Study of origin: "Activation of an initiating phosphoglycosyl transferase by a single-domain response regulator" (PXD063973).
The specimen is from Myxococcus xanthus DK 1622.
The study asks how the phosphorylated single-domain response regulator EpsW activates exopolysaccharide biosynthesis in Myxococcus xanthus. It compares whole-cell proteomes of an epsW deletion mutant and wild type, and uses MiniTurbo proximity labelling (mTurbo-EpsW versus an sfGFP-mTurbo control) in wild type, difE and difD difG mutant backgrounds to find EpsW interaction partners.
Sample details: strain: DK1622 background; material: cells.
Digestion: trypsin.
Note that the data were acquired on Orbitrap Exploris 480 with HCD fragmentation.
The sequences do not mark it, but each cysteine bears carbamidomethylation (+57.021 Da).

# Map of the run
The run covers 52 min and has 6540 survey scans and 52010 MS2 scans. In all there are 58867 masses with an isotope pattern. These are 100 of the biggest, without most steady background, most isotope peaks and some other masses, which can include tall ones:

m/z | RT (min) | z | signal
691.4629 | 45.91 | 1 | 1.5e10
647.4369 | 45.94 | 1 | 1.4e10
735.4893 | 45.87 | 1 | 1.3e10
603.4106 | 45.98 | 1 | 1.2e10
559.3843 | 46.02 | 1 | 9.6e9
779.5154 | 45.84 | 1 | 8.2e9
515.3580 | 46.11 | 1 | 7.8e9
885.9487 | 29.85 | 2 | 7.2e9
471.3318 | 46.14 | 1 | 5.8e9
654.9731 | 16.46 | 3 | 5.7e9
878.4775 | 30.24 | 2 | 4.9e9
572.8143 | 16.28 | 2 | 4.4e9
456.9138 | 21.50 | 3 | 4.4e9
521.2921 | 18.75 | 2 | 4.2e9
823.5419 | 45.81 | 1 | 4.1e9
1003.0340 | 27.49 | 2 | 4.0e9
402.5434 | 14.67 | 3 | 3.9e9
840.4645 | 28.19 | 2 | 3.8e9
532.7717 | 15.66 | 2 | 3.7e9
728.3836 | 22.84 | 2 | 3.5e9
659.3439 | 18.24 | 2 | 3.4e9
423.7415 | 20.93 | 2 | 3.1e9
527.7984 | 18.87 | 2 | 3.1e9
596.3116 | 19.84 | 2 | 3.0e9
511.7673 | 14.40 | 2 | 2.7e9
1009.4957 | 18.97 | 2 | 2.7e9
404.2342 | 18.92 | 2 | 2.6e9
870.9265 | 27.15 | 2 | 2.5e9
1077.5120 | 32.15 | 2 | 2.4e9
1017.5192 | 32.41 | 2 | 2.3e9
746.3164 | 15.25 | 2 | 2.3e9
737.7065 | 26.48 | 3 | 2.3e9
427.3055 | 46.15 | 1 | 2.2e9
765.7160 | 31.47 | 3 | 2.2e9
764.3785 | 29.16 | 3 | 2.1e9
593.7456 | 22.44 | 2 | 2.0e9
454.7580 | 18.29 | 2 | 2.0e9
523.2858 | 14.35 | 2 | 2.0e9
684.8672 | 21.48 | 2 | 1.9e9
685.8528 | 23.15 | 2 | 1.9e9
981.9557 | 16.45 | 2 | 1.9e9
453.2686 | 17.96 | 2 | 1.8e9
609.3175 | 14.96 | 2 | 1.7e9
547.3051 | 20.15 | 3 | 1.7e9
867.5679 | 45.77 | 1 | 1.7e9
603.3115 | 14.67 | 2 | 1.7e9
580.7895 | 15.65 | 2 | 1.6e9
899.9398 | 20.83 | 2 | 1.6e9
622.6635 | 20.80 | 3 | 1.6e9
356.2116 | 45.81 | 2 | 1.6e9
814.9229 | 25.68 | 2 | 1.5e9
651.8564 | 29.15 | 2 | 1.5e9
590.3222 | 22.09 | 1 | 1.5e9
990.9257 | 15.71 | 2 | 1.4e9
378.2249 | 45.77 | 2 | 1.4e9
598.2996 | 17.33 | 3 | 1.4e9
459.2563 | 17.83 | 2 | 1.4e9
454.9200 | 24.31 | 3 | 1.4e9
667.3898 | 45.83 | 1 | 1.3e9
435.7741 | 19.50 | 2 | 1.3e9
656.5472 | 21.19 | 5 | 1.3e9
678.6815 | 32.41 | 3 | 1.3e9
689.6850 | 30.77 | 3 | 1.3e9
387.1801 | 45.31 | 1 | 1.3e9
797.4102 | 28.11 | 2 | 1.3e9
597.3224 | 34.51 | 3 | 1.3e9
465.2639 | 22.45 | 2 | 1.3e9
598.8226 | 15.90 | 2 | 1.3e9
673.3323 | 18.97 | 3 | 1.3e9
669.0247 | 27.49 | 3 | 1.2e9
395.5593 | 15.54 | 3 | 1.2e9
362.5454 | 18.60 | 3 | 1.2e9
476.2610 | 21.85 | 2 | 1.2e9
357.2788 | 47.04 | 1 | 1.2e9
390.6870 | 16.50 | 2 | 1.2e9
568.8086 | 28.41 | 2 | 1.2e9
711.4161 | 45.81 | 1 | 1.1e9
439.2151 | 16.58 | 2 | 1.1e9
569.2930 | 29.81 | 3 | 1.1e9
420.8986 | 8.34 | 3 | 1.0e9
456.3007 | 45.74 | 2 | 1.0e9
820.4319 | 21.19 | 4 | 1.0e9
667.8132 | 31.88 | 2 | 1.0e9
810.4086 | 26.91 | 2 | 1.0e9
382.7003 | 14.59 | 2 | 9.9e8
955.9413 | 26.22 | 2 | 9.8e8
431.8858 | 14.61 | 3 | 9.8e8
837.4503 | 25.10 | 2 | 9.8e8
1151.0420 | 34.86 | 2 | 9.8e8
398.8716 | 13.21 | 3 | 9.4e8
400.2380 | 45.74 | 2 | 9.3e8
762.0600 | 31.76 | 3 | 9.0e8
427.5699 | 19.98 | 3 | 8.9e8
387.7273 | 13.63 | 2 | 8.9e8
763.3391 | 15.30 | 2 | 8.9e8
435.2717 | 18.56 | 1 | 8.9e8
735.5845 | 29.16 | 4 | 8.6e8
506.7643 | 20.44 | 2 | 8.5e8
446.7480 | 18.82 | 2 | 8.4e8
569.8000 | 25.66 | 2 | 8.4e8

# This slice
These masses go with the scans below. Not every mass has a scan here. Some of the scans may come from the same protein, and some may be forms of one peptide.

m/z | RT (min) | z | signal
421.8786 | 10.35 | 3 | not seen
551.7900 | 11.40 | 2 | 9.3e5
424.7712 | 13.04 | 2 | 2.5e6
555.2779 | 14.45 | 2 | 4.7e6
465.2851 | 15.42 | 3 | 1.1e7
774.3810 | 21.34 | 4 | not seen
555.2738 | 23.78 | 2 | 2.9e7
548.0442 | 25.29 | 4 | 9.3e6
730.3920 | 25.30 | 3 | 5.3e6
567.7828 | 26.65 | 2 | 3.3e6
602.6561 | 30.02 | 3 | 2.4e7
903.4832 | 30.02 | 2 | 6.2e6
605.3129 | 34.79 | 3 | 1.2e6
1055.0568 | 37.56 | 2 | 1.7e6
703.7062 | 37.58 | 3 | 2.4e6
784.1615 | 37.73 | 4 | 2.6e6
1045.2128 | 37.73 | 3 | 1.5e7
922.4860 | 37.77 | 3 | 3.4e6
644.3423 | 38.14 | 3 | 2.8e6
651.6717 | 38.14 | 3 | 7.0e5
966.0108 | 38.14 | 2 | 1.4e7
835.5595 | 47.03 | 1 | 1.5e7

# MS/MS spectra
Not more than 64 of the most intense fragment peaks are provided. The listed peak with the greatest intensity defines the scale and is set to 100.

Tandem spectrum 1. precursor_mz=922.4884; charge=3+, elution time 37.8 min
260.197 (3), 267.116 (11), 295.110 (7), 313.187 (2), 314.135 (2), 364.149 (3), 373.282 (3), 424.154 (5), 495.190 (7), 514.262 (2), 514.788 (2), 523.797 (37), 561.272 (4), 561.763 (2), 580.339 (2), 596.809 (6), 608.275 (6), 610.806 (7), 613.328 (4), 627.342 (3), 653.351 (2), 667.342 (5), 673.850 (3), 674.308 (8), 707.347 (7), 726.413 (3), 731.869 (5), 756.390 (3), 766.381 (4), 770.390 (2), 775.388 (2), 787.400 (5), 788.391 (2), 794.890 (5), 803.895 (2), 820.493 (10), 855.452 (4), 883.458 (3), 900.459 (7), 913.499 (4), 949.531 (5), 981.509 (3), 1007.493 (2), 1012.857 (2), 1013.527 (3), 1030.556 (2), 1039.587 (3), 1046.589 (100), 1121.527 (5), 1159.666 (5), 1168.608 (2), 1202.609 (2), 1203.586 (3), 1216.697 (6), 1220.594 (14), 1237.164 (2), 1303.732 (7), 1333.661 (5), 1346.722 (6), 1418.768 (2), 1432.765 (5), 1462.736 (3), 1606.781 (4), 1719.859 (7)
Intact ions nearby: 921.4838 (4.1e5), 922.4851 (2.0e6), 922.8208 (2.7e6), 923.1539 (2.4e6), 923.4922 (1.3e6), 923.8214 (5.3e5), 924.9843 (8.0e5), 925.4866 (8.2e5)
ID: MYEAIVKGDNVLESGLPESFNVLLK
Reliability: confident, 99%
Could also be: none
Protein: DNA-directed RNA polymerase subunit beta (rpoB, Q1D7U3)
Fragment annotation: y2 at 260.197, a2 at 267.116, b2 at 295.110, internal PES at 314.135, internal YEA at 364.149, y3 at 373.282, b3 at 424.154, b4 at 495.190, y9-H2O²⁺ at 514.788, y9²⁺ at 523.797, b10²⁺ at 561.272, y10²⁺ at 580.339, b5 at 608.275, b11²⁺ at 610.806, b12²⁺ at 667.342, b6 at 707.347, b13²⁺ at 731.869, b14-H2O²⁺ at 766.381, b14²⁺ at 775.388, b15-H2O²⁺ at 794.890, b15²⁺ at 803.895, y7 at 820.493, b17-NH3²⁺ at 900.459, y8 at 949.531, b9 at 1007.493, y9 at 1046.589, b10 at 1121.527, y10 at 1159.666, b11-H2O at 1202.609, b11-NH3 at 1203.586, y11 at 1216.697, b11 at 1220.594, y12 at 1303.732, b12 at 1333.661, y13 at 1432.765, b13 at 1462.736, b15 at 1606.781, b16 at 1719.859

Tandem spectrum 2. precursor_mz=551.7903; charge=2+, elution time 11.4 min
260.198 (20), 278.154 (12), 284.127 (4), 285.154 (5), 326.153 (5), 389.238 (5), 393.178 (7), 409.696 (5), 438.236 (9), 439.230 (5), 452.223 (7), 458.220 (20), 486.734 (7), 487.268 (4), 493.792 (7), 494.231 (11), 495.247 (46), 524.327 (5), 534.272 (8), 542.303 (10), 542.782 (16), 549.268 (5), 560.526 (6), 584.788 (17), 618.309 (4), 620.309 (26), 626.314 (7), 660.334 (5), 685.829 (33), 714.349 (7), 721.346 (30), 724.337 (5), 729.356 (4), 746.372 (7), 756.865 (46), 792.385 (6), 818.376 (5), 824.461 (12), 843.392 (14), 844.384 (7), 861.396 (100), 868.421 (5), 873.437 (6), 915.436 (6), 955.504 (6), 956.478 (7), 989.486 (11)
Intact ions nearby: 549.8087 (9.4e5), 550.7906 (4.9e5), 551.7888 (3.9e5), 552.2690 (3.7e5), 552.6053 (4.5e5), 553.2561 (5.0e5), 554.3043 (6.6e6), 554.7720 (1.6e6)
ID: LKDQNDEIK
Reliability: confident, 99%
Could also be: none
Protein: DNA-directed RNA polymerase subunit beta (rpoB, Q1D7U3)
Fragment annotation: y2 at 260.198, y3 at 389.238, y8-NH3²⁺ at 486.734, y8²⁺ at 495.247, parent-H2O²⁺ at 542.782, y5 at 618.309, b6 at 714.349, y6 at 746.372, b7 at 843.392, y7-NH3 at 844.384, y7 at 861.396, b8 at 956.478, y8 at 989.486

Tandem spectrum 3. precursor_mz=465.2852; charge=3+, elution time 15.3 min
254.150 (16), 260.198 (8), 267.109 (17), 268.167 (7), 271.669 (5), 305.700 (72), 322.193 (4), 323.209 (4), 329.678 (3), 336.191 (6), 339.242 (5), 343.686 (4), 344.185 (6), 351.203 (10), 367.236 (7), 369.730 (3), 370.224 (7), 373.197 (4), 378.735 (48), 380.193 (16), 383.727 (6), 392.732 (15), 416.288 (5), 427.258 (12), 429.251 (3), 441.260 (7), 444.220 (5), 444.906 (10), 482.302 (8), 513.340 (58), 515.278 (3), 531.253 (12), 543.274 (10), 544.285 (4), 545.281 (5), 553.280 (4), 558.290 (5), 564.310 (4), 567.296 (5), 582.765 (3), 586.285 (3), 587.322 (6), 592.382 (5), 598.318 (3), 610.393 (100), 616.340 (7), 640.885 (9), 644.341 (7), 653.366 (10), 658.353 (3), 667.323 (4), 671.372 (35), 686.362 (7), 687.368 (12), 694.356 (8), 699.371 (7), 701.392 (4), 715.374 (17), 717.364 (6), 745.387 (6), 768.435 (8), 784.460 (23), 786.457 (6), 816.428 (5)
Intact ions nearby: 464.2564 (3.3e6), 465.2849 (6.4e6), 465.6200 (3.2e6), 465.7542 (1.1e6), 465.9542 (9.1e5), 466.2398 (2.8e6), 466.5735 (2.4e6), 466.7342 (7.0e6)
ID: IKKGDELPPGVIK
Reliability: confident, 99%
Could also be: none
Protein: DNA-directed RNA polymerase subunit beta (rpoB, Q1D7U3)
Fragment annotation: internal PGV at 254.150, y2 at 260.198, b5²⁺ at 271.669, y6²⁺ at 305.700, b6²⁺ at 336.191, internal PPGV at 351.203, internal PGVI at 367.236, b7-H2O²⁺ at 383.727, b7²⁺ at 392.732, y4 at 416.288, b8²⁺ at 441.260, y5 at 513.340, y6 at 610.393, y12²⁺ at 640.885, b6-H2O at 653.366, b6 at 671.372, b7 at 784.460

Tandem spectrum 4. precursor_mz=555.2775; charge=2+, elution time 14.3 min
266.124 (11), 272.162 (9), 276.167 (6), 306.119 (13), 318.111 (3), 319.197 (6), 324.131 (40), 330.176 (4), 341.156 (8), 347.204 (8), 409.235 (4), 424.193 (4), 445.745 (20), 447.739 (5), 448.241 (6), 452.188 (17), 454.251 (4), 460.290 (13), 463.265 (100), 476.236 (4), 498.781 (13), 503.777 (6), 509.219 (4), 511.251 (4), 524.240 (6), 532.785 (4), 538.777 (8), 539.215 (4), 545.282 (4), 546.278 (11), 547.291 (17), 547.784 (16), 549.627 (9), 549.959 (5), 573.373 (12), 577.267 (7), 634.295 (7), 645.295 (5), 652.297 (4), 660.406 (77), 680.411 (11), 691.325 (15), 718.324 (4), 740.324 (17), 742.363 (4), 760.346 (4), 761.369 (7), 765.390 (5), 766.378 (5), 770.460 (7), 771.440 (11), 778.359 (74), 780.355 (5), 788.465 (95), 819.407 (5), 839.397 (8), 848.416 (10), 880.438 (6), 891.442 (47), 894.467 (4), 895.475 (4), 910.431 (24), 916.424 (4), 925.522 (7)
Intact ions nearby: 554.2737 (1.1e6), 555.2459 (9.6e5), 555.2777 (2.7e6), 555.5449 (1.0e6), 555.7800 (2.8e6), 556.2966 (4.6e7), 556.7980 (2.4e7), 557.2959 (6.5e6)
ID: AFISNEETAK
Reliability: confident, 99%
Could also be: none
Protein: Type I restriction enzyme R protein N-terminal domain-containing protein (MXAN_6798, Q1CXF8)
Fragment annotation: y3 at 319.197, y4 at 448.241, y9-NH3²⁺ at 511.251, parent-H2O²⁺ at 546.278, b6-NH3 at 645.295, y6 at 691.325, y7-H2O at 760.346, y7 at 778.359, y8 at 891.442

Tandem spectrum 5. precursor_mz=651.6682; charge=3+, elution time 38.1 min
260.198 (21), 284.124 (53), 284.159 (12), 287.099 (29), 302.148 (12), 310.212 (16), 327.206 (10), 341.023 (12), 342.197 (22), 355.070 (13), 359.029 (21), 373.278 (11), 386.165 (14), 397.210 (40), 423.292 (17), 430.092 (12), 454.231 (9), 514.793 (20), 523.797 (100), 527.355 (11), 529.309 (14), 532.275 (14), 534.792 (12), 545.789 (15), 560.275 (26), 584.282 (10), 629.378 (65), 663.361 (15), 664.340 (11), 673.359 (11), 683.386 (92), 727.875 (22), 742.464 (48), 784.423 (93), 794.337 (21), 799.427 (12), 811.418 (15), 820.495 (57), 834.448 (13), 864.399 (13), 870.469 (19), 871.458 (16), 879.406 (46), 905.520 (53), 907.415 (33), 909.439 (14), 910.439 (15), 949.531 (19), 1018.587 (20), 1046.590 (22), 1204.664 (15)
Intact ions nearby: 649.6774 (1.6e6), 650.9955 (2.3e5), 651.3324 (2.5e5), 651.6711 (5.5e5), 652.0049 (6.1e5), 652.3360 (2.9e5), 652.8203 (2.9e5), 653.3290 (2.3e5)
Compared with scan 1, this peptide measures about 812.46 Da lighter. Recurring here: scan 1's y2, y3, y7, y8, y9 and y9²⁺. Shifted by that mass: that scan's b15 to 794.337 (b8 here), b16 to 907.415 (b9 here).
ID: GDNVLESGLPESFNVLLK plus a sodium ion in place of a proton (+21.982 Da), site not determined
Reliability: fairly confident, 90%
Could also be: none
Protein: DNA-directed RNA polymerase subunit beta (rpoB, Q1D7U3)
Fragment annotation: y2 at 260.198, b3 at 287.099, internal NVL at 327.206, y3 at 373.278, b4 at 386.165, internal GLPE at 397.210, y9-H2O²⁺ at 514.793, y9²⁺ at 523.797, y13²⁺ at 727.875, y14²⁺ at 784.423, b8 at 794.337, y7 at 820.495, b9 at 907.415, y8 at 949.531, y9 at 1046.590

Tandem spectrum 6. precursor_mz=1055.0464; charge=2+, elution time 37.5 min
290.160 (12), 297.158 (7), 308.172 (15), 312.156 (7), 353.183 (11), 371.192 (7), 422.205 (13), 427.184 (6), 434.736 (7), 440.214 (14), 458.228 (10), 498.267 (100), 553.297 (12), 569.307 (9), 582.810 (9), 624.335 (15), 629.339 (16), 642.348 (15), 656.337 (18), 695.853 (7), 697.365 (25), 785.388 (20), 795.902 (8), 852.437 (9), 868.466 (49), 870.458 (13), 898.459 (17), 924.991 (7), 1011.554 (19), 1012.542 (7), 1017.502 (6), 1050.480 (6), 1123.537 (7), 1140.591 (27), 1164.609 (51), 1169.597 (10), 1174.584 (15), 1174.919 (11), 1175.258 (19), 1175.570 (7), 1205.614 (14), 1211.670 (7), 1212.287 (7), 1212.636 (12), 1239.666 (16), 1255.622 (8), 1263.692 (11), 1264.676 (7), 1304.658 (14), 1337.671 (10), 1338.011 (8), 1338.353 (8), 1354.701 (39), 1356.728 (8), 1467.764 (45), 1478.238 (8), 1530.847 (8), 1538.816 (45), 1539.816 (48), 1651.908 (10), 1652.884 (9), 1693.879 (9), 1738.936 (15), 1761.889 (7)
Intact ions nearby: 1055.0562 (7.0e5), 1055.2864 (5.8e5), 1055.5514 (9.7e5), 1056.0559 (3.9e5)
ID: ELQSLALDVELLESAPPER
Reliability: fairly confident, 90%
Could also be: none
Protein: DNA-directed RNA polymerase subunit beta (rpoB, Q1D7U3)
Fragment annotation: b3-H2O at 353.183, b3 at 371.192, b4-H2O at 440.214, b4 at 458.228, y4 at 498.267, b5-H2O at 553.297, y5 at 569.307, b6-H2O at 624.335, b6 at 642.348, y6 at 656.337, y7 at 785.388, b8-H2O at 852.437, b8 at 870.458, y8 at 898.459, y17-H2O²⁺ at 924.991, y9 at 1011.554, y10 at 1140.591, b11 at 1211.670, y11 at 1239.666, y12-NH3 at 1337.671, y12 at 1354.701, y13 at 1467.764, y14 at 1538.816, y14+i at 1539.816, y15 at 1651.908, y16 at 1738.936

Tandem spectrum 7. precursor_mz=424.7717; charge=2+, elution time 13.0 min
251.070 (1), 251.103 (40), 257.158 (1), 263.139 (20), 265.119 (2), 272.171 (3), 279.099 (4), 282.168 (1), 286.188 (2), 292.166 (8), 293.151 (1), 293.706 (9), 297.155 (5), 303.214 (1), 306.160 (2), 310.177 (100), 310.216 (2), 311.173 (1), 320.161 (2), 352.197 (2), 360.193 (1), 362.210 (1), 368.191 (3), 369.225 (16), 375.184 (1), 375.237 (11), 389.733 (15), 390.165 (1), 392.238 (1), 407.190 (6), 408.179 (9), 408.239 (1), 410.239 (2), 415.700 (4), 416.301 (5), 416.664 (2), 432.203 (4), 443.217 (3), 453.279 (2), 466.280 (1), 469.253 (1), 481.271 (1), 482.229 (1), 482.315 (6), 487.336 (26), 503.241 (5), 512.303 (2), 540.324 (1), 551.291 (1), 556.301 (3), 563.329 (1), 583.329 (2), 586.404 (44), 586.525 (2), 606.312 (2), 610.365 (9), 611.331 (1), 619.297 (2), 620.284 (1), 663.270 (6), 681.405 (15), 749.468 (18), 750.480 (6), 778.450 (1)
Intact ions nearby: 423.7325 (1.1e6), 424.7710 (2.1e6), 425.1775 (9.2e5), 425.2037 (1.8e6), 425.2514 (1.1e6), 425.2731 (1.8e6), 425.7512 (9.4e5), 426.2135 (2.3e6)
ID: VYVAIKR
Reliability: confident, 98%
Could also be: none
Protein: DNA-directed RNA polymerase subunit beta (rpoB, Q1D7U3)
Fragment annotation: b2 at 263.139, y2-NH3 at 286.188, y5²⁺ at 293.706, y2 at 303.214, b3 at 362.210, y6²⁺ at 375.237, y3 at 416.301, y4 at 487.336, y5 at 586.404, y6 at 749.468
Probable co-eluting peptide: APAQIPPR/2 at m/z 425.25, with y2 at 272.171, b4 at 368.191, y3 at 369.225, y5 at 610.365, y6 at 681.405

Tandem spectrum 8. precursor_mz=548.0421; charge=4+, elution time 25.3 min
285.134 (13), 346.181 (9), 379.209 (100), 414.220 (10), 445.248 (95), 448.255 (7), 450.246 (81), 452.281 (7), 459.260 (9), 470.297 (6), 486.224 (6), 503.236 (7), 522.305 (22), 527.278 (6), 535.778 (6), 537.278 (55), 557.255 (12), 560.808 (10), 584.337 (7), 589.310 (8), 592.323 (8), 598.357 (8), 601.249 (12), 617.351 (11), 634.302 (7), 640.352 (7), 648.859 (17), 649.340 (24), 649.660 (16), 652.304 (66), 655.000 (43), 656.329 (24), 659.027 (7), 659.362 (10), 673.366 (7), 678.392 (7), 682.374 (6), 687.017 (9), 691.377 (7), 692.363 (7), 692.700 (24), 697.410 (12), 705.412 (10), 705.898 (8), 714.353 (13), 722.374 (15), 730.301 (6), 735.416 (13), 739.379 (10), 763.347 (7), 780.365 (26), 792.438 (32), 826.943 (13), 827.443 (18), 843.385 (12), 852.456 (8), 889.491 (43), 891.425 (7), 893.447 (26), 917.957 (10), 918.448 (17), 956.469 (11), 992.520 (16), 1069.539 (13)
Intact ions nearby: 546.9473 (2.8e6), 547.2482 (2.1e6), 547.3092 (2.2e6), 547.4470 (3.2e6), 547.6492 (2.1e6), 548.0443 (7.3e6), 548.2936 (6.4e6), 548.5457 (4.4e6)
ID: LLKDQNDEIKVLQDSAFGR
Reliability: confident, 99%
Could also be: none
Protein: DNA-directed RNA polymerase subunit beta (rpoB, Q1D7U3)
Fragment annotation: y3 at 379.209, b7²⁺ at 414.220, y4 at 450.246, b4-H2O at 452.281, b4 at 470.297, y5 at 537.278, y10²⁺ at 560.808, b5 at 598.357, y11²⁺ at 617.351, y6-H2O at 634.302, b11-NH3²⁺ at 640.352, b11²⁺ at 648.859, y6 at 652.304, y17³⁺ at 655.000, y12-NH3²⁺ at 673.366, y18³⁺ at 692.700, b12²⁺ at 705.412, y13²⁺ at 739.379, y7-NH3 at 763.347, y7 at 780.365, b14²⁺ at 826.943, b14²⁺+i at 827.443, y8 at 893.447, y16²⁺ at 917.957, b8 at 956.469, y9 at 992.520, b9 at 1069.539
Probable co-eluting peptide: AAVEEGVVPGGGVAYIR/3 at m/z 548.63, with y4 at 522.305, b6 at 557.255, b7 at 656.329, y6 at 678.392, y7 at 735.416, y8 at 792.438, y9 at 889.491

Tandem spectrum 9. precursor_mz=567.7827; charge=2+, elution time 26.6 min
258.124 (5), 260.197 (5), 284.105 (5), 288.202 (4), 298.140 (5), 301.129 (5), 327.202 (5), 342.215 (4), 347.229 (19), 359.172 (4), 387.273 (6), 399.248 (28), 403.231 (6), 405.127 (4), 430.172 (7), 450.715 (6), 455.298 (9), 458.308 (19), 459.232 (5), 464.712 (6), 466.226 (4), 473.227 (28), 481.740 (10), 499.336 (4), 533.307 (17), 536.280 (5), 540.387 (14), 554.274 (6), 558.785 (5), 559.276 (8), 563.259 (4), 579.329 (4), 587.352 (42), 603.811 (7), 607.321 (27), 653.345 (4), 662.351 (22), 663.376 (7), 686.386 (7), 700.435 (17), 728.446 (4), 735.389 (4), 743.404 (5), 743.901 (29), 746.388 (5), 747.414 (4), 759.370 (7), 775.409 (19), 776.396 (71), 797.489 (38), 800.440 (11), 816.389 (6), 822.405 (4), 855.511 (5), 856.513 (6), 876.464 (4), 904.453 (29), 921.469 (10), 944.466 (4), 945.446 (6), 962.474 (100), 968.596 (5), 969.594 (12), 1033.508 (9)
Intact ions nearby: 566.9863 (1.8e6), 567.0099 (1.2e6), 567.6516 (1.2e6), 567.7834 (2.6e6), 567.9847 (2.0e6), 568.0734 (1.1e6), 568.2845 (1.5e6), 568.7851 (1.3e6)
ID: TAWNEWSLK
Reliability: confident, 99%
Could also be: none
Protein: Uncharacterized protein (MXAN_0454, Q1DF49)
Fragment annotation: y2 at 260.197, y3 at 347.229, b3 at 359.172, internal WNE at 430.172, y7-NH3²⁺ at 473.227, y7²⁺ at 481.740, y4 at 533.307, parent-NH3²⁺ at 559.276, y5 at 662.351, y6-NH3 at 759.370, y6 at 776.396, y7-H2O at 944.466, y7-NH3 at 945.446, y7 at 962.474, y8 at 1033.508

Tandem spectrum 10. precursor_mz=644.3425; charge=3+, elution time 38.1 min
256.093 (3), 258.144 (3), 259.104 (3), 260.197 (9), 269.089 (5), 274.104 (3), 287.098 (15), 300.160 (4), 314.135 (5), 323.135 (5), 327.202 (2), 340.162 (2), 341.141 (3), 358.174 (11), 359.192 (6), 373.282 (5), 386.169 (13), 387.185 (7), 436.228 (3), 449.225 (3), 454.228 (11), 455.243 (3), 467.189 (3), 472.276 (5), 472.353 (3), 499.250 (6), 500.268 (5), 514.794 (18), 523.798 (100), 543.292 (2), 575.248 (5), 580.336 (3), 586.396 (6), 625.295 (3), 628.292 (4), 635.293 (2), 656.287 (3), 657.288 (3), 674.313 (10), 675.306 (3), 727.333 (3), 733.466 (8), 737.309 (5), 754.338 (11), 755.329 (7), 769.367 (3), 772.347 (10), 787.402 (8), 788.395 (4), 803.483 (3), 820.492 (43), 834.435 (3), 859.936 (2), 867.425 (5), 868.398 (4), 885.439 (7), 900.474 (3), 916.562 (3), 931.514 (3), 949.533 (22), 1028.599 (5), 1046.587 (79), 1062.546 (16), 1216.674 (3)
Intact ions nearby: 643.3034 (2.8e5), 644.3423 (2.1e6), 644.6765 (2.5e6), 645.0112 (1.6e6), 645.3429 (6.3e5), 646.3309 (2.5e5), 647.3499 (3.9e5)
Against scan 5, this peptide measures about 21.98 Da lighter. The peaks in common include scan 5's b3, b4, y2, y3, y7, y8, y9 and y9²⁺. Moved by the same mass: scan 5's b8 to 772.347, b9 to 885.439.
ID: GDNVLESGLPESFNVLLK
Reliability: confident, 99%
Could also be: none
Protein: DNA-directed RNA polymerase subunit beta (rpoB, Q1D7U3)
Fragment annotation: internal ESG-H2O at 256.093, internal SGL at 258.144, a3 at 259.104, y2 at 260.197, b3-H2O at 269.089, internal ESG at 274.104, b3 at 287.098, internal PES at 314.135, internal NVL at 327.202, a4 at 358.174, y3 at 373.282, b4 at 386.169, internal LESG at 387.185, y4 at 472.353, b5 at 499.250, y9-H2O²⁺ at 514.794, y9²⁺ at 523.798, internal PESFN at 575.248, y10²⁺ at 580.336, y5 at 586.396, b6 at 628.292, internal PESFNV at 674.313, y6 at 733.466, b8-H2O at 754.338, b8-NH3 at 755.329, b8 at 772.347, y7 at 820.492, b9-H2O at 867.425, b9-NH3 at 868.398, b9 at 885.439, y8-H2O at 931.514, y8 at 949.533, y9 at 1046.587, y11 at 1216.674

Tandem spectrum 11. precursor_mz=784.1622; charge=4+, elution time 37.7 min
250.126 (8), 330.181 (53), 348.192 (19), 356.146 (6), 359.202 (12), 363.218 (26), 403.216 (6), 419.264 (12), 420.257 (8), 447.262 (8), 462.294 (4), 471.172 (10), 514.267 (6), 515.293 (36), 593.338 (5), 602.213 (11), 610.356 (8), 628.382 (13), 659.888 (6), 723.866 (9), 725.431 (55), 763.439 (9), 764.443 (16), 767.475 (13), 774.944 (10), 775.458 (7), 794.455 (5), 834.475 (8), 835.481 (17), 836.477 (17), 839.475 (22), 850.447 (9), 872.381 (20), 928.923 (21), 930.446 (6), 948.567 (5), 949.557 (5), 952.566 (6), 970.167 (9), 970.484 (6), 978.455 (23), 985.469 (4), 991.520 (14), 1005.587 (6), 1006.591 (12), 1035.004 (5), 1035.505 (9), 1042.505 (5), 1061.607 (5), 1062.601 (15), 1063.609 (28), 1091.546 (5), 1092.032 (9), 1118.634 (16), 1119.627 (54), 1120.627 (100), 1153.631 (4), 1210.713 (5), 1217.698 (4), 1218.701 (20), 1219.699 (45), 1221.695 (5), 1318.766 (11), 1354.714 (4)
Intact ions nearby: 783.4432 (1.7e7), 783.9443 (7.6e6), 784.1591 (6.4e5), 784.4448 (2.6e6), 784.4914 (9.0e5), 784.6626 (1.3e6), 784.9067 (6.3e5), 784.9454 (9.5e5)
ID: ILPEEDMPYLEDGRPVDIVLNPLGVPSR
Reliability: fairly confident, 90%
Could also be: none
Protein: DNA-directed RNA polymerase subunit beta (rpoB, Q1D7U3)
Fragment annotation: internal PEE at 356.146, y3 at 359.202, y7²⁺ at 363.218, internal PEED at 471.172, y5 at 515.293, internal PEEDM at 602.213, y6-H2O at 610.356, y6 at 628.382, y7 at 725.431, y16-NH3²⁺ at 836.477, y8 at 839.475, y9 at 952.566, b17²⁺ at 985.469, b19²⁺ at 1091.546, y21²⁺ at 1153.631
Probable co-eluting peptide: FTVVGGGLAGLMTTIK/2 at m/z 782.94, with b3 at 348.192, b4 at 447.262, y4 at 462.294, y5 at 593.338, y7 at 763.439, y8 at 834.475, y11 at 1061.607, y13 at 1217.698

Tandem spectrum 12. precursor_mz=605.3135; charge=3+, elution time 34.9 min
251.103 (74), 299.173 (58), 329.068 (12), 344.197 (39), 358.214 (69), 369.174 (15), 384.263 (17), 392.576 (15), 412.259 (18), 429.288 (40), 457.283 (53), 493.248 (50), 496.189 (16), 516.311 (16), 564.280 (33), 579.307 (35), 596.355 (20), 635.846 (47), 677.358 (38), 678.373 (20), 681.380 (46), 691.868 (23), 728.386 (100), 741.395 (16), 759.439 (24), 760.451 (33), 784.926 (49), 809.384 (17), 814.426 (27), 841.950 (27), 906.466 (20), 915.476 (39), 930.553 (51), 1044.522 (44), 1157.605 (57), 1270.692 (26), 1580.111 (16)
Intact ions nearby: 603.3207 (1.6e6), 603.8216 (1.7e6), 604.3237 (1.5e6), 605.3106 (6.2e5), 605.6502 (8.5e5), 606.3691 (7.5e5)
ID: MNIGQILETHLGW[+31.9898]AAK
Reliability: fairly confident, 85%
Could also be: none
Protein: DNA-directed RNA polymerase subunit beta (rpoB, Q1D7U3)
Fragment annotation: internal IGQ at 299.173, internal IGQI at 412.259, y5 at 564.280, y10²⁺ at 579.307, y11²⁺ at 635.846, y6 at 677.358, y13²⁺ at 728.386, y14²⁺ at 784.926, y7 at 814.426, y15²⁺ at 841.950, y8 at 915.476, y9 at 1044.522, y10 at 1157.605, y11 at 1270.692

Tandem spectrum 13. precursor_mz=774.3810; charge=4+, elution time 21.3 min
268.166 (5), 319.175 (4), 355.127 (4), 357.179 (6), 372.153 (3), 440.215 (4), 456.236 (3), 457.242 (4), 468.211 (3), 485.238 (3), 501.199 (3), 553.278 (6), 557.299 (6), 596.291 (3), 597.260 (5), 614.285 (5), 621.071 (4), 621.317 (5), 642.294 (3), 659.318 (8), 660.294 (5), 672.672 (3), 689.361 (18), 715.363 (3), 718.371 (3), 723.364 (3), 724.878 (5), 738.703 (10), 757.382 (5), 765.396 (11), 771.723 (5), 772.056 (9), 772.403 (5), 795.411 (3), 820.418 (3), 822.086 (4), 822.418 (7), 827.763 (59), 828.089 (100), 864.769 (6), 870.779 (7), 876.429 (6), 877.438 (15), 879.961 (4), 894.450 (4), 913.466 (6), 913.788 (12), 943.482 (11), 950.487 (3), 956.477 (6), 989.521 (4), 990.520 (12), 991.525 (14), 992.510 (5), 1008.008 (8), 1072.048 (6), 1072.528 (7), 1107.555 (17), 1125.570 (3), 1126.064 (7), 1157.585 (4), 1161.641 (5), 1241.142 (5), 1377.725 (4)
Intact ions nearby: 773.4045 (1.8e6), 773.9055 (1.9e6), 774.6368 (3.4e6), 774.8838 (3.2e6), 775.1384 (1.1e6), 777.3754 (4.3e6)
ID: LNEGAEPAVAQEGANVVKPDSARPFEADGR
Reliability: fairly confident, 90%
Could also be: none
Protein: Type I restriction enzyme R protein N-terminal domain-containing protein (MXAN_6798, Q1CXF8)
Fragment annotation: internal PAV at 268.166, b3 at 357.179, internal NEGA at 372.153, a5 at 457.242, b5-NH3 at 468.211, b5 at 485.238, y10²⁺ at 553.278, b6-NH3 at 597.260, b6 at 614.285, y12²⁺ at 659.318, y13²⁺ at 723.364, y21³⁺ at 738.703, y22³⁺ at 771.723, y22³⁺+i at 772.056, y23³⁺ at 795.411, y15²⁺ at 822.418, y24³⁺ at 827.763, y25³⁺ at 870.779, y26³⁺ at 894.450, y27³⁺ at 913.466, y18²⁺ at 943.482, y28³⁺ at 956.477, y19²⁺ at 1008.008, y20²⁺ at 1072.048, y21²⁺ at 1107.555, y24²⁺ at 1241.142
Probable co-eluting peptide: VASEGIIGTYVHSGR/2 at m/z 773.41, with y3 at 319.175, y4 at 456.236, b6 at 557.299, y6 at 718.371, y9 at 989.521

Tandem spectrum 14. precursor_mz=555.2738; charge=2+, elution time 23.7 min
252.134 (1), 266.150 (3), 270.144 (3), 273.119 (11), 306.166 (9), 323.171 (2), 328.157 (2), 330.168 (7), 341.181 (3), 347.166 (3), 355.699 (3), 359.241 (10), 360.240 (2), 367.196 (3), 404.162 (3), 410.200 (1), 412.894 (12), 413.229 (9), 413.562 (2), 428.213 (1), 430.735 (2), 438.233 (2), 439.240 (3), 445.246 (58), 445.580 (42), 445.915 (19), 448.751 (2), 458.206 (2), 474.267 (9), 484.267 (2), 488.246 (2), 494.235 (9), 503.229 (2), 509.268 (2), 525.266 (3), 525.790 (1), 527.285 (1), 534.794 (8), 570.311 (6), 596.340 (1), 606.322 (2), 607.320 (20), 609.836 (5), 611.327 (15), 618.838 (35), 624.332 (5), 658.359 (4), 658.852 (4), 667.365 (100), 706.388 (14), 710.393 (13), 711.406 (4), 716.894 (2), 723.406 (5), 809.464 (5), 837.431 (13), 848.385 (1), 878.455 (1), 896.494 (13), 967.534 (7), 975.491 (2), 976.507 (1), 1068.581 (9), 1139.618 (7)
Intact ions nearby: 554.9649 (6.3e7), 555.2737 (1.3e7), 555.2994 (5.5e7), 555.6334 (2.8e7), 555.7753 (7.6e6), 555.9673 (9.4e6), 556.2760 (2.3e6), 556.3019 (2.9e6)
ID: SGQMVLFDGR
Reliability: fairly confident, 90%
Could also be: none
Protein: DNA-directed RNA polymerase subunit beta (rpoB, Q1D7U3)
Fragment annotation: b3 at 273.119, y3 at 347.166, b4 at 404.162, y4 at 494.235, b5 at 503.229, y5 at 607.320, y6 at 706.388, y7 at 837.431
Probable co-eluting peptide: TEVPPATASVVHDLAR/3 at m/z 554.96, with b3 at 330.168, y3 at 359.241, y4 at 474.267, y5 at 611.327, y6 at 710.393, y7 at 809.464, y8 at 896.494, y9 at 967.534, y10 at 1068.581, y11 at 1139.618

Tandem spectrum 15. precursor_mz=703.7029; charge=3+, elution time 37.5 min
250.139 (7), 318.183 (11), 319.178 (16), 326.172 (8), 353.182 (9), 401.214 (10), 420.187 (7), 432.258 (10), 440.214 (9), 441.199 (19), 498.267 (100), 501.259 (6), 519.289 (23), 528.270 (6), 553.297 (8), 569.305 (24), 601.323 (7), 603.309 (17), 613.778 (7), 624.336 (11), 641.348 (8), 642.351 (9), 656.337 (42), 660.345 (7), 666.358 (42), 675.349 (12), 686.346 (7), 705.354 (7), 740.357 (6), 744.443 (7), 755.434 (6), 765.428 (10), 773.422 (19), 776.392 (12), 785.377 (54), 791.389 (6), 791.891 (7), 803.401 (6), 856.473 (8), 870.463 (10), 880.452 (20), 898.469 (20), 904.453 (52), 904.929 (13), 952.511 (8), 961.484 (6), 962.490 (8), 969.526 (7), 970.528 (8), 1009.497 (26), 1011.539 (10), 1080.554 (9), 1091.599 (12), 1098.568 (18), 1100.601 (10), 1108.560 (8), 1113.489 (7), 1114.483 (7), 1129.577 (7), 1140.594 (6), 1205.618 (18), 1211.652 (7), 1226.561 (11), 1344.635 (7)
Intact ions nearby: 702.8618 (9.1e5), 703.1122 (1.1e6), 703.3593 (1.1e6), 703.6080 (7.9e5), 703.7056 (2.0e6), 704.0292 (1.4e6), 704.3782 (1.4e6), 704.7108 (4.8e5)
Same neutral mass as scan 6, at another charge and at about the same time. Recurring here: scan 6's b11, y4, y5, y6, y7, y8, y9 and y10.
ID: ELQSLALDVELLESAPPER
Reliability: fairly confident, 90%
Could also be: none
Protein: DNA-directed RNA polymerase subunit beta (rpoB, Q1D7U3)
Fragment annotation: b3-H2O at 353.182, y3 at 401.214, b4-H2O at 440.214, b4-NH3 at 441.199, y4 at 498.267, b5-H2O at 553.297, y5 at 569.305, b6-H2O at 624.336, b6 at 642.351, y6 at 656.337, b7 at 755.434, y7 at 785.377, b8 at 870.463, y8-H2O at 880.452, y8 at 898.469, b9-NH3 at 952.511, b9 at 969.526, b9+i at 970.528, y9 at 1011.539, b10-H2O at 1080.554, b10 at 1098.568, y10 at 1140.594, b11 at 1211.652

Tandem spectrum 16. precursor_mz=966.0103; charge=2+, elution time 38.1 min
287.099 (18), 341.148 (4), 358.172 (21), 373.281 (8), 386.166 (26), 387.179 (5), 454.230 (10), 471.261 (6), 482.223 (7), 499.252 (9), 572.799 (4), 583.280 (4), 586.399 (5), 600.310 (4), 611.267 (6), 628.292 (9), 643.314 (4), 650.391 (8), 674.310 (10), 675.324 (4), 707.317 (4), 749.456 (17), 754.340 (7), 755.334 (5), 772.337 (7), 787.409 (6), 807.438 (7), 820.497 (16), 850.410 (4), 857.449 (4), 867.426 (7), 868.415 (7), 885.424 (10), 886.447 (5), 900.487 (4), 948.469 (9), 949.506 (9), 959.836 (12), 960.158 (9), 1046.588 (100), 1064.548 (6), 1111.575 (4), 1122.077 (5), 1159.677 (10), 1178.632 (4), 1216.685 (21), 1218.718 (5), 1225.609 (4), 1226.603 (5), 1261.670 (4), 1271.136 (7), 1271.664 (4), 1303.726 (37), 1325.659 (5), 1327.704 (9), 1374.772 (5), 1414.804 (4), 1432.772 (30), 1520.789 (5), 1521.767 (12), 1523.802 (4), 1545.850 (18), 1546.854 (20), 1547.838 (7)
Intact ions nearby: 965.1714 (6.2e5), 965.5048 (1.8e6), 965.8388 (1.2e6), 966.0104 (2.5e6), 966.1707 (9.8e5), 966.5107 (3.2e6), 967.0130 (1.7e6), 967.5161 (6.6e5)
Same neutral mass as scan 10, at another charge and at about the same time. Shared peaks include that scan's b6, b8, b9, y3, y5, y7, y9 and y11.
ID: GDNVLESGLPESFNVLLK
Reliability: confident, 99%
Could also be: none
Protein: DNA-directed RNA polymerase subunit beta (rpoB, Q1D7U3)
Fragment annotation: b3 at 287.099, a4 at 358.172, y3 at 373.281, b4 at 386.166, b5-NH3 at 482.223, b5 at 499.252, y5 at 586.399, b6-NH3 at 611.267, b6 at 628.292, internal PESFNV at 674.310, b8-H2O at 754.340, b8 at 772.337, y7 at 820.497, b9-H2O at 867.426, b9-NH3 at 868.415, b9 at 885.424, y9 at 1046.588, y10 at 1159.677, y11 at 1216.685, y12 at 1303.726, y13 at 1432.772, y14 at 1545.850, y14+i at 1546.854

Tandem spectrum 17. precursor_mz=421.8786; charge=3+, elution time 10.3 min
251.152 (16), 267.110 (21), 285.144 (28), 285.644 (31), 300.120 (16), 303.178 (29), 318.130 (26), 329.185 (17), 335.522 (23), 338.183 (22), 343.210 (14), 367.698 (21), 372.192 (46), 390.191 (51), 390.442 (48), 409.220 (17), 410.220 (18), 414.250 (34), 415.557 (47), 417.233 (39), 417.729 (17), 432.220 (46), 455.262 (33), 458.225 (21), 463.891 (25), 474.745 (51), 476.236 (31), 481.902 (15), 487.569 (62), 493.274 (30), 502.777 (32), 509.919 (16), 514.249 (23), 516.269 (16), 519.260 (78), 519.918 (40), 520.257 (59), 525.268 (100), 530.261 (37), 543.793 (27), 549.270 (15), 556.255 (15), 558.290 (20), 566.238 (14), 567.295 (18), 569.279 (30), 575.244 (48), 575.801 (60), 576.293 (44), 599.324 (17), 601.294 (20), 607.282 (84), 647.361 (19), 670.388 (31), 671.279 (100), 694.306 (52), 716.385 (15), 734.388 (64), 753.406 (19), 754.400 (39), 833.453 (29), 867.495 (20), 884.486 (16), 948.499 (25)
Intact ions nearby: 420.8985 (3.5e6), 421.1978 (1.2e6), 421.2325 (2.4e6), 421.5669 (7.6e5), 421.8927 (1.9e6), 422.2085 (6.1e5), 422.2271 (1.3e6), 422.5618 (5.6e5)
ID: AKQIESMEEAK
Reliability: fairly confident, 90%
Could also be: none
Protein: DNA-directed RNA polymerase subunit beta (rpoB, Q1D7U3)
Fragment annotation: b6²⁺ at 329.185, y4-H2O at 458.225, y4 at 476.236, y5 at 607.282, y6 at 694.306

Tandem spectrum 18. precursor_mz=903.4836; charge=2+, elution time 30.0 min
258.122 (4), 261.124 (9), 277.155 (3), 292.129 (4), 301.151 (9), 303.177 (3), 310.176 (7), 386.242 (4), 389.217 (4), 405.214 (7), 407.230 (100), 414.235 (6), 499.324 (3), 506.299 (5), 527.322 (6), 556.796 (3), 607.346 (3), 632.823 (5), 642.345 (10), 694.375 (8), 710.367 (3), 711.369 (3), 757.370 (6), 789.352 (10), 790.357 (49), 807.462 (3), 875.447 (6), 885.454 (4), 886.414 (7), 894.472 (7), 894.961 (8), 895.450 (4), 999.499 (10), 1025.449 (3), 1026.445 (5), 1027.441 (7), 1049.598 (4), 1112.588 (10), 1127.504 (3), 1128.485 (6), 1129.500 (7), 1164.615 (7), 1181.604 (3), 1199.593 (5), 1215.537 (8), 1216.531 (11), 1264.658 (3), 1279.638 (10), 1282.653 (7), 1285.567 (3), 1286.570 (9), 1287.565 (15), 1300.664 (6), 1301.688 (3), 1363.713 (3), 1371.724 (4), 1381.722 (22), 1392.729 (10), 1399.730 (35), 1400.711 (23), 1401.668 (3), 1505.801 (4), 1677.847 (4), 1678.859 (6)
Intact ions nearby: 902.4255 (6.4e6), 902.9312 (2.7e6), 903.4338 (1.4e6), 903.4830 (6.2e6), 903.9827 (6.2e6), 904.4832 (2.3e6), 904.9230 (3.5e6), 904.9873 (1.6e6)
ID: KGDILDDELLSTVPYK
Reliability: confident, 99%
Could also be: none
Protein: DNA-directed RNA polymerase subunit beta (rpoB, Q1D7U3)
Fragment annotation: internal PY at 261.124, b3 at 301.151, y2 at 310.176, a4 at 386.242, y3-H2O at 389.217, y3 at 407.230, b4 at 414.235, a5 at 499.324, y4 at 506.299, b5 at 527.322, b10²⁺ at 556.796, y5 at 607.346, b6 at 642.345, y6 at 694.375, b7 at 757.370, y7 at 807.462, b8 at 886.414, parent-H2O²⁺ at 894.472, parent-NH3²⁺ at 894.961, b9 at 999.499, y9 at 1049.598, b10 at 1112.588, y10 at 1164.615, b11-H2O at 1181.604, y11 at 1279.638, b12-H2O at 1282.653, b12 at 1300.664, b13-H2O at 1381.722, y12 at 1392.729, b13 at 1399.730, y13 at 1505.801, y15 at 1677.847, y15+i at 1678.859
Probable co-eluting peptide: IYQLASGDMNPFYAGR/2 at m/z 901.92, with b2 at 277.155, y3 at 303.177, b3 at 405.214, y6 at 710.367, y12 at 1285.567

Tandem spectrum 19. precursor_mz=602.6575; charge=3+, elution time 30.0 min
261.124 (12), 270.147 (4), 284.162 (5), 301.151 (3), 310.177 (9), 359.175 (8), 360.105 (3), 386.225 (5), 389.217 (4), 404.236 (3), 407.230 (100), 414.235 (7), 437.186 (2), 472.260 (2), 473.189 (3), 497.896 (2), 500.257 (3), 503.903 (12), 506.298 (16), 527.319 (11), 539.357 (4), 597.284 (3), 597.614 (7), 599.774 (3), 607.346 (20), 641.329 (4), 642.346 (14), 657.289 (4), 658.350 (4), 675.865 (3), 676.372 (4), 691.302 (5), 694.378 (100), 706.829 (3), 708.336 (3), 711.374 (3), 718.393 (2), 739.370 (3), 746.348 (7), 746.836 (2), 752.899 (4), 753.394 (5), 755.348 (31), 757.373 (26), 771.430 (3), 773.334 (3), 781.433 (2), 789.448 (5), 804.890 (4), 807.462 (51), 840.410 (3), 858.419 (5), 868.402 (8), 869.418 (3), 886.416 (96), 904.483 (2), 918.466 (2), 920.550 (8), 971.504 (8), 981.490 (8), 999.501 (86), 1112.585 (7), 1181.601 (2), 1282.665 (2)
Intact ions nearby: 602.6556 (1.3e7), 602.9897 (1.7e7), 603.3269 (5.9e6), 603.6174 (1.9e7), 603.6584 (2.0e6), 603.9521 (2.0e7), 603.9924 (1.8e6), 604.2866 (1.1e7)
Same neutral mass as scan 18, at another charge and at about the same time. The peaks in common include that scan's b9, b10, y2, y3, y4, y5, y6 and y7.
ID: KGDILDDELLSTVPYK
Reliability: confident, 99%
Could also be: none
Protein: DNA-directed RNA polymerase subunit beta (rpoB, Q1D7U3)
Fragment annotation: internal PY at 261.124, b3 at 301.151, y2 at 310.177, internal DDE at 360.105, y3-H2O at 389.217, y7²⁺ at 404.236, y3 at 407.230, b4 at 414.235, internal LDDE at 473.189, b9²⁺ at 500.257, y4 at 506.298, b5 at 527.319, y5 at 607.346, b6 at 642.346, y6-H2O at 676.372, y6 at 694.378, b7-H2O at 739.370, b7 at 757.373, y7-H2O at 789.448, y7 at 807.462, a8 at 858.419, b8-H2O at 868.402, b8 at 886.416, y8 at 920.550, a9 at 971.504, b9-H2O at 981.490, b9 at 999.501, b10 at 1112.585, b11-H2O at 1181.601, b12-H2O at 1282.665

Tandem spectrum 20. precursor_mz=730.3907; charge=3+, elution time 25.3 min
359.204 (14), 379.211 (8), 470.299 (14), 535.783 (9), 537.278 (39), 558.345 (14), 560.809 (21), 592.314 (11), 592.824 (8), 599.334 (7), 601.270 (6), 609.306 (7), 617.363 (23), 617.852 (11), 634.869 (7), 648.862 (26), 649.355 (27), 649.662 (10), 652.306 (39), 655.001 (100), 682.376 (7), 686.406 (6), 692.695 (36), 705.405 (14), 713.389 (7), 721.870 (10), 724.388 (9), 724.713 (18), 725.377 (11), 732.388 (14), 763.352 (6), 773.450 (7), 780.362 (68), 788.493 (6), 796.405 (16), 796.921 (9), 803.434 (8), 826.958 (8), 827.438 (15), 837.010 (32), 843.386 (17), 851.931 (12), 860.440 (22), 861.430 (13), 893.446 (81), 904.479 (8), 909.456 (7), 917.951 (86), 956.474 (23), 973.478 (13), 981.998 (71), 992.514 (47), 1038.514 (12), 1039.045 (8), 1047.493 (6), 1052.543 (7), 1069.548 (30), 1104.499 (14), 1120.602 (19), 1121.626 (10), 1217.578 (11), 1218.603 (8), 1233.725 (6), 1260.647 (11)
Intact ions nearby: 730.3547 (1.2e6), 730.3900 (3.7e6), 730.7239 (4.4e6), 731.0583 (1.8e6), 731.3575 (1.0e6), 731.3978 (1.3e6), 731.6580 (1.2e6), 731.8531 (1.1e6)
Same neutral mass as scan 8, in a different charge state and at about the same time. Recurring here: that scan's y7, y8, y9, y10²⁺, y11²⁺, y16²⁺, y17³⁺ and y18³⁺.
ID: LLKDQNDEIKVLQDSAFGR
Reliability: confident, 99%
Could also be: none
Protein: DNA-directed RNA polymerase subunit beta (rpoB, Q1D7U3)
Fragment annotation: y3 at 379.211, b4 at 470.299, y5 at 537.278, y10²⁺ at 560.809, b10²⁺ at 599.334, y11²⁺ at 617.363, b11²⁺ at 648.862, y6 at 652.306, y17³⁺ at 655.001, y18³⁺ at 692.695, b12²⁺ at 705.405, parent-H2O³⁺ at 724.388, parent-NH3³⁺ at 724.713, y7 at 780.362, y14²⁺ at 796.405, b14²⁺ at 826.958, b7 at 827.438, y15-NH3²⁺ at 851.931, y15²⁺ at 860.440, y8 at 893.446, y16²⁺ at 917.951, b8 at 956.474, y17-NH3²⁺ at 973.478, y17²⁺ at 981.998, y9 at 992.514, b9-NH3 at 1052.543, b9 at 1069.548, y10 at 1120.602

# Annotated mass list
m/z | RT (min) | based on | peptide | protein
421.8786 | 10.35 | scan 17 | AKQIESMEEAK | rpoB
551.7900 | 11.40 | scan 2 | LKDQNDEIK | rpoB
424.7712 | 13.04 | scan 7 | VYVAIKR | rpoB
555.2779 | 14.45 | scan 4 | AFISNEETAK | Type I restriction enzyme R protein N-terminal domain-containing protein (Q1CXF8)
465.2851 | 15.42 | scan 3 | IKKGDELPPGVIK | rpoB
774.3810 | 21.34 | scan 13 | LNEGAEPAVAQEGANVVKPDSARPFEADGR | Type I restriction enzyme R protein N-terminal domain-containing protein (Q1CXF8)
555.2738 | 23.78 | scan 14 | SGQMVLFDGR | rpoB
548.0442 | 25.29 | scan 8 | LLKDQNDEIKVLQDSAFGR | rpoB
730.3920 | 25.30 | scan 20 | LLKDQNDEIKVLQDSAFGR | rpoB
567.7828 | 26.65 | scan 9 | TAWNEWSLK | Uncharacterized protein (Q1DF49)
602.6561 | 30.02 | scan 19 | KGDILDDELLSTVPYK | rpoB
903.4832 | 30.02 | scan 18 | KGDILDDELLSTVPYK | rpoB
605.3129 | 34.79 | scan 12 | MNIGQILETHLGW[+31.9898]AAK | rpoB
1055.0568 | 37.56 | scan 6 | ELQSLALDVELLESAPPER | rpoB
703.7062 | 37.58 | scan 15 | ELQSLALDVELLESAPPER | rpoB
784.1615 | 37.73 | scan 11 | ILPEEDMPYLEDGRPVDIVLNPLGVPSR | rpoB
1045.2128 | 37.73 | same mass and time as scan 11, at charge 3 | ILPEEDMPYLEDGRPVDIVLNPLGVPSR | rpoB
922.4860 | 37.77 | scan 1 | MYEAIVKGDNVLESGLPESFNVLLK | rpoB
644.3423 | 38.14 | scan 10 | GDNVLESGLPESFNVLLK | rpoB
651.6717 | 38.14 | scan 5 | GDNVLESGLPESFNVLLK and a sodium ion in place of a proton (+21.982 Da), position not fixed by the fragments | rpoB
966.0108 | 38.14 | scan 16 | GDNVLESGLPESFNVLLK | rpoB
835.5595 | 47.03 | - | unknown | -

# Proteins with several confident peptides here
- Scans 1, 2, 3, 5, 6, 7, 8, 10, 11, 12, 14, 15, 16, 17, 18, 19 and 20: 12 peptides of DNA-directed RNA polymerase subunit beta (rpoB, Q1D7U3). These scans cover residues 968-997, 1022-1037, 1077-1089, 1093-1099, 1120-1163, 1245-1254 and 1342-1385 of its 1408 residues.
- Scans 4 and 13: 2 peptides of Type I restriction enzyme R protein N-terminal domain-containing protein (MXAN_6798, Q1CXF8). These scans cover residues 18-27 and 252-281 of its 430 residues.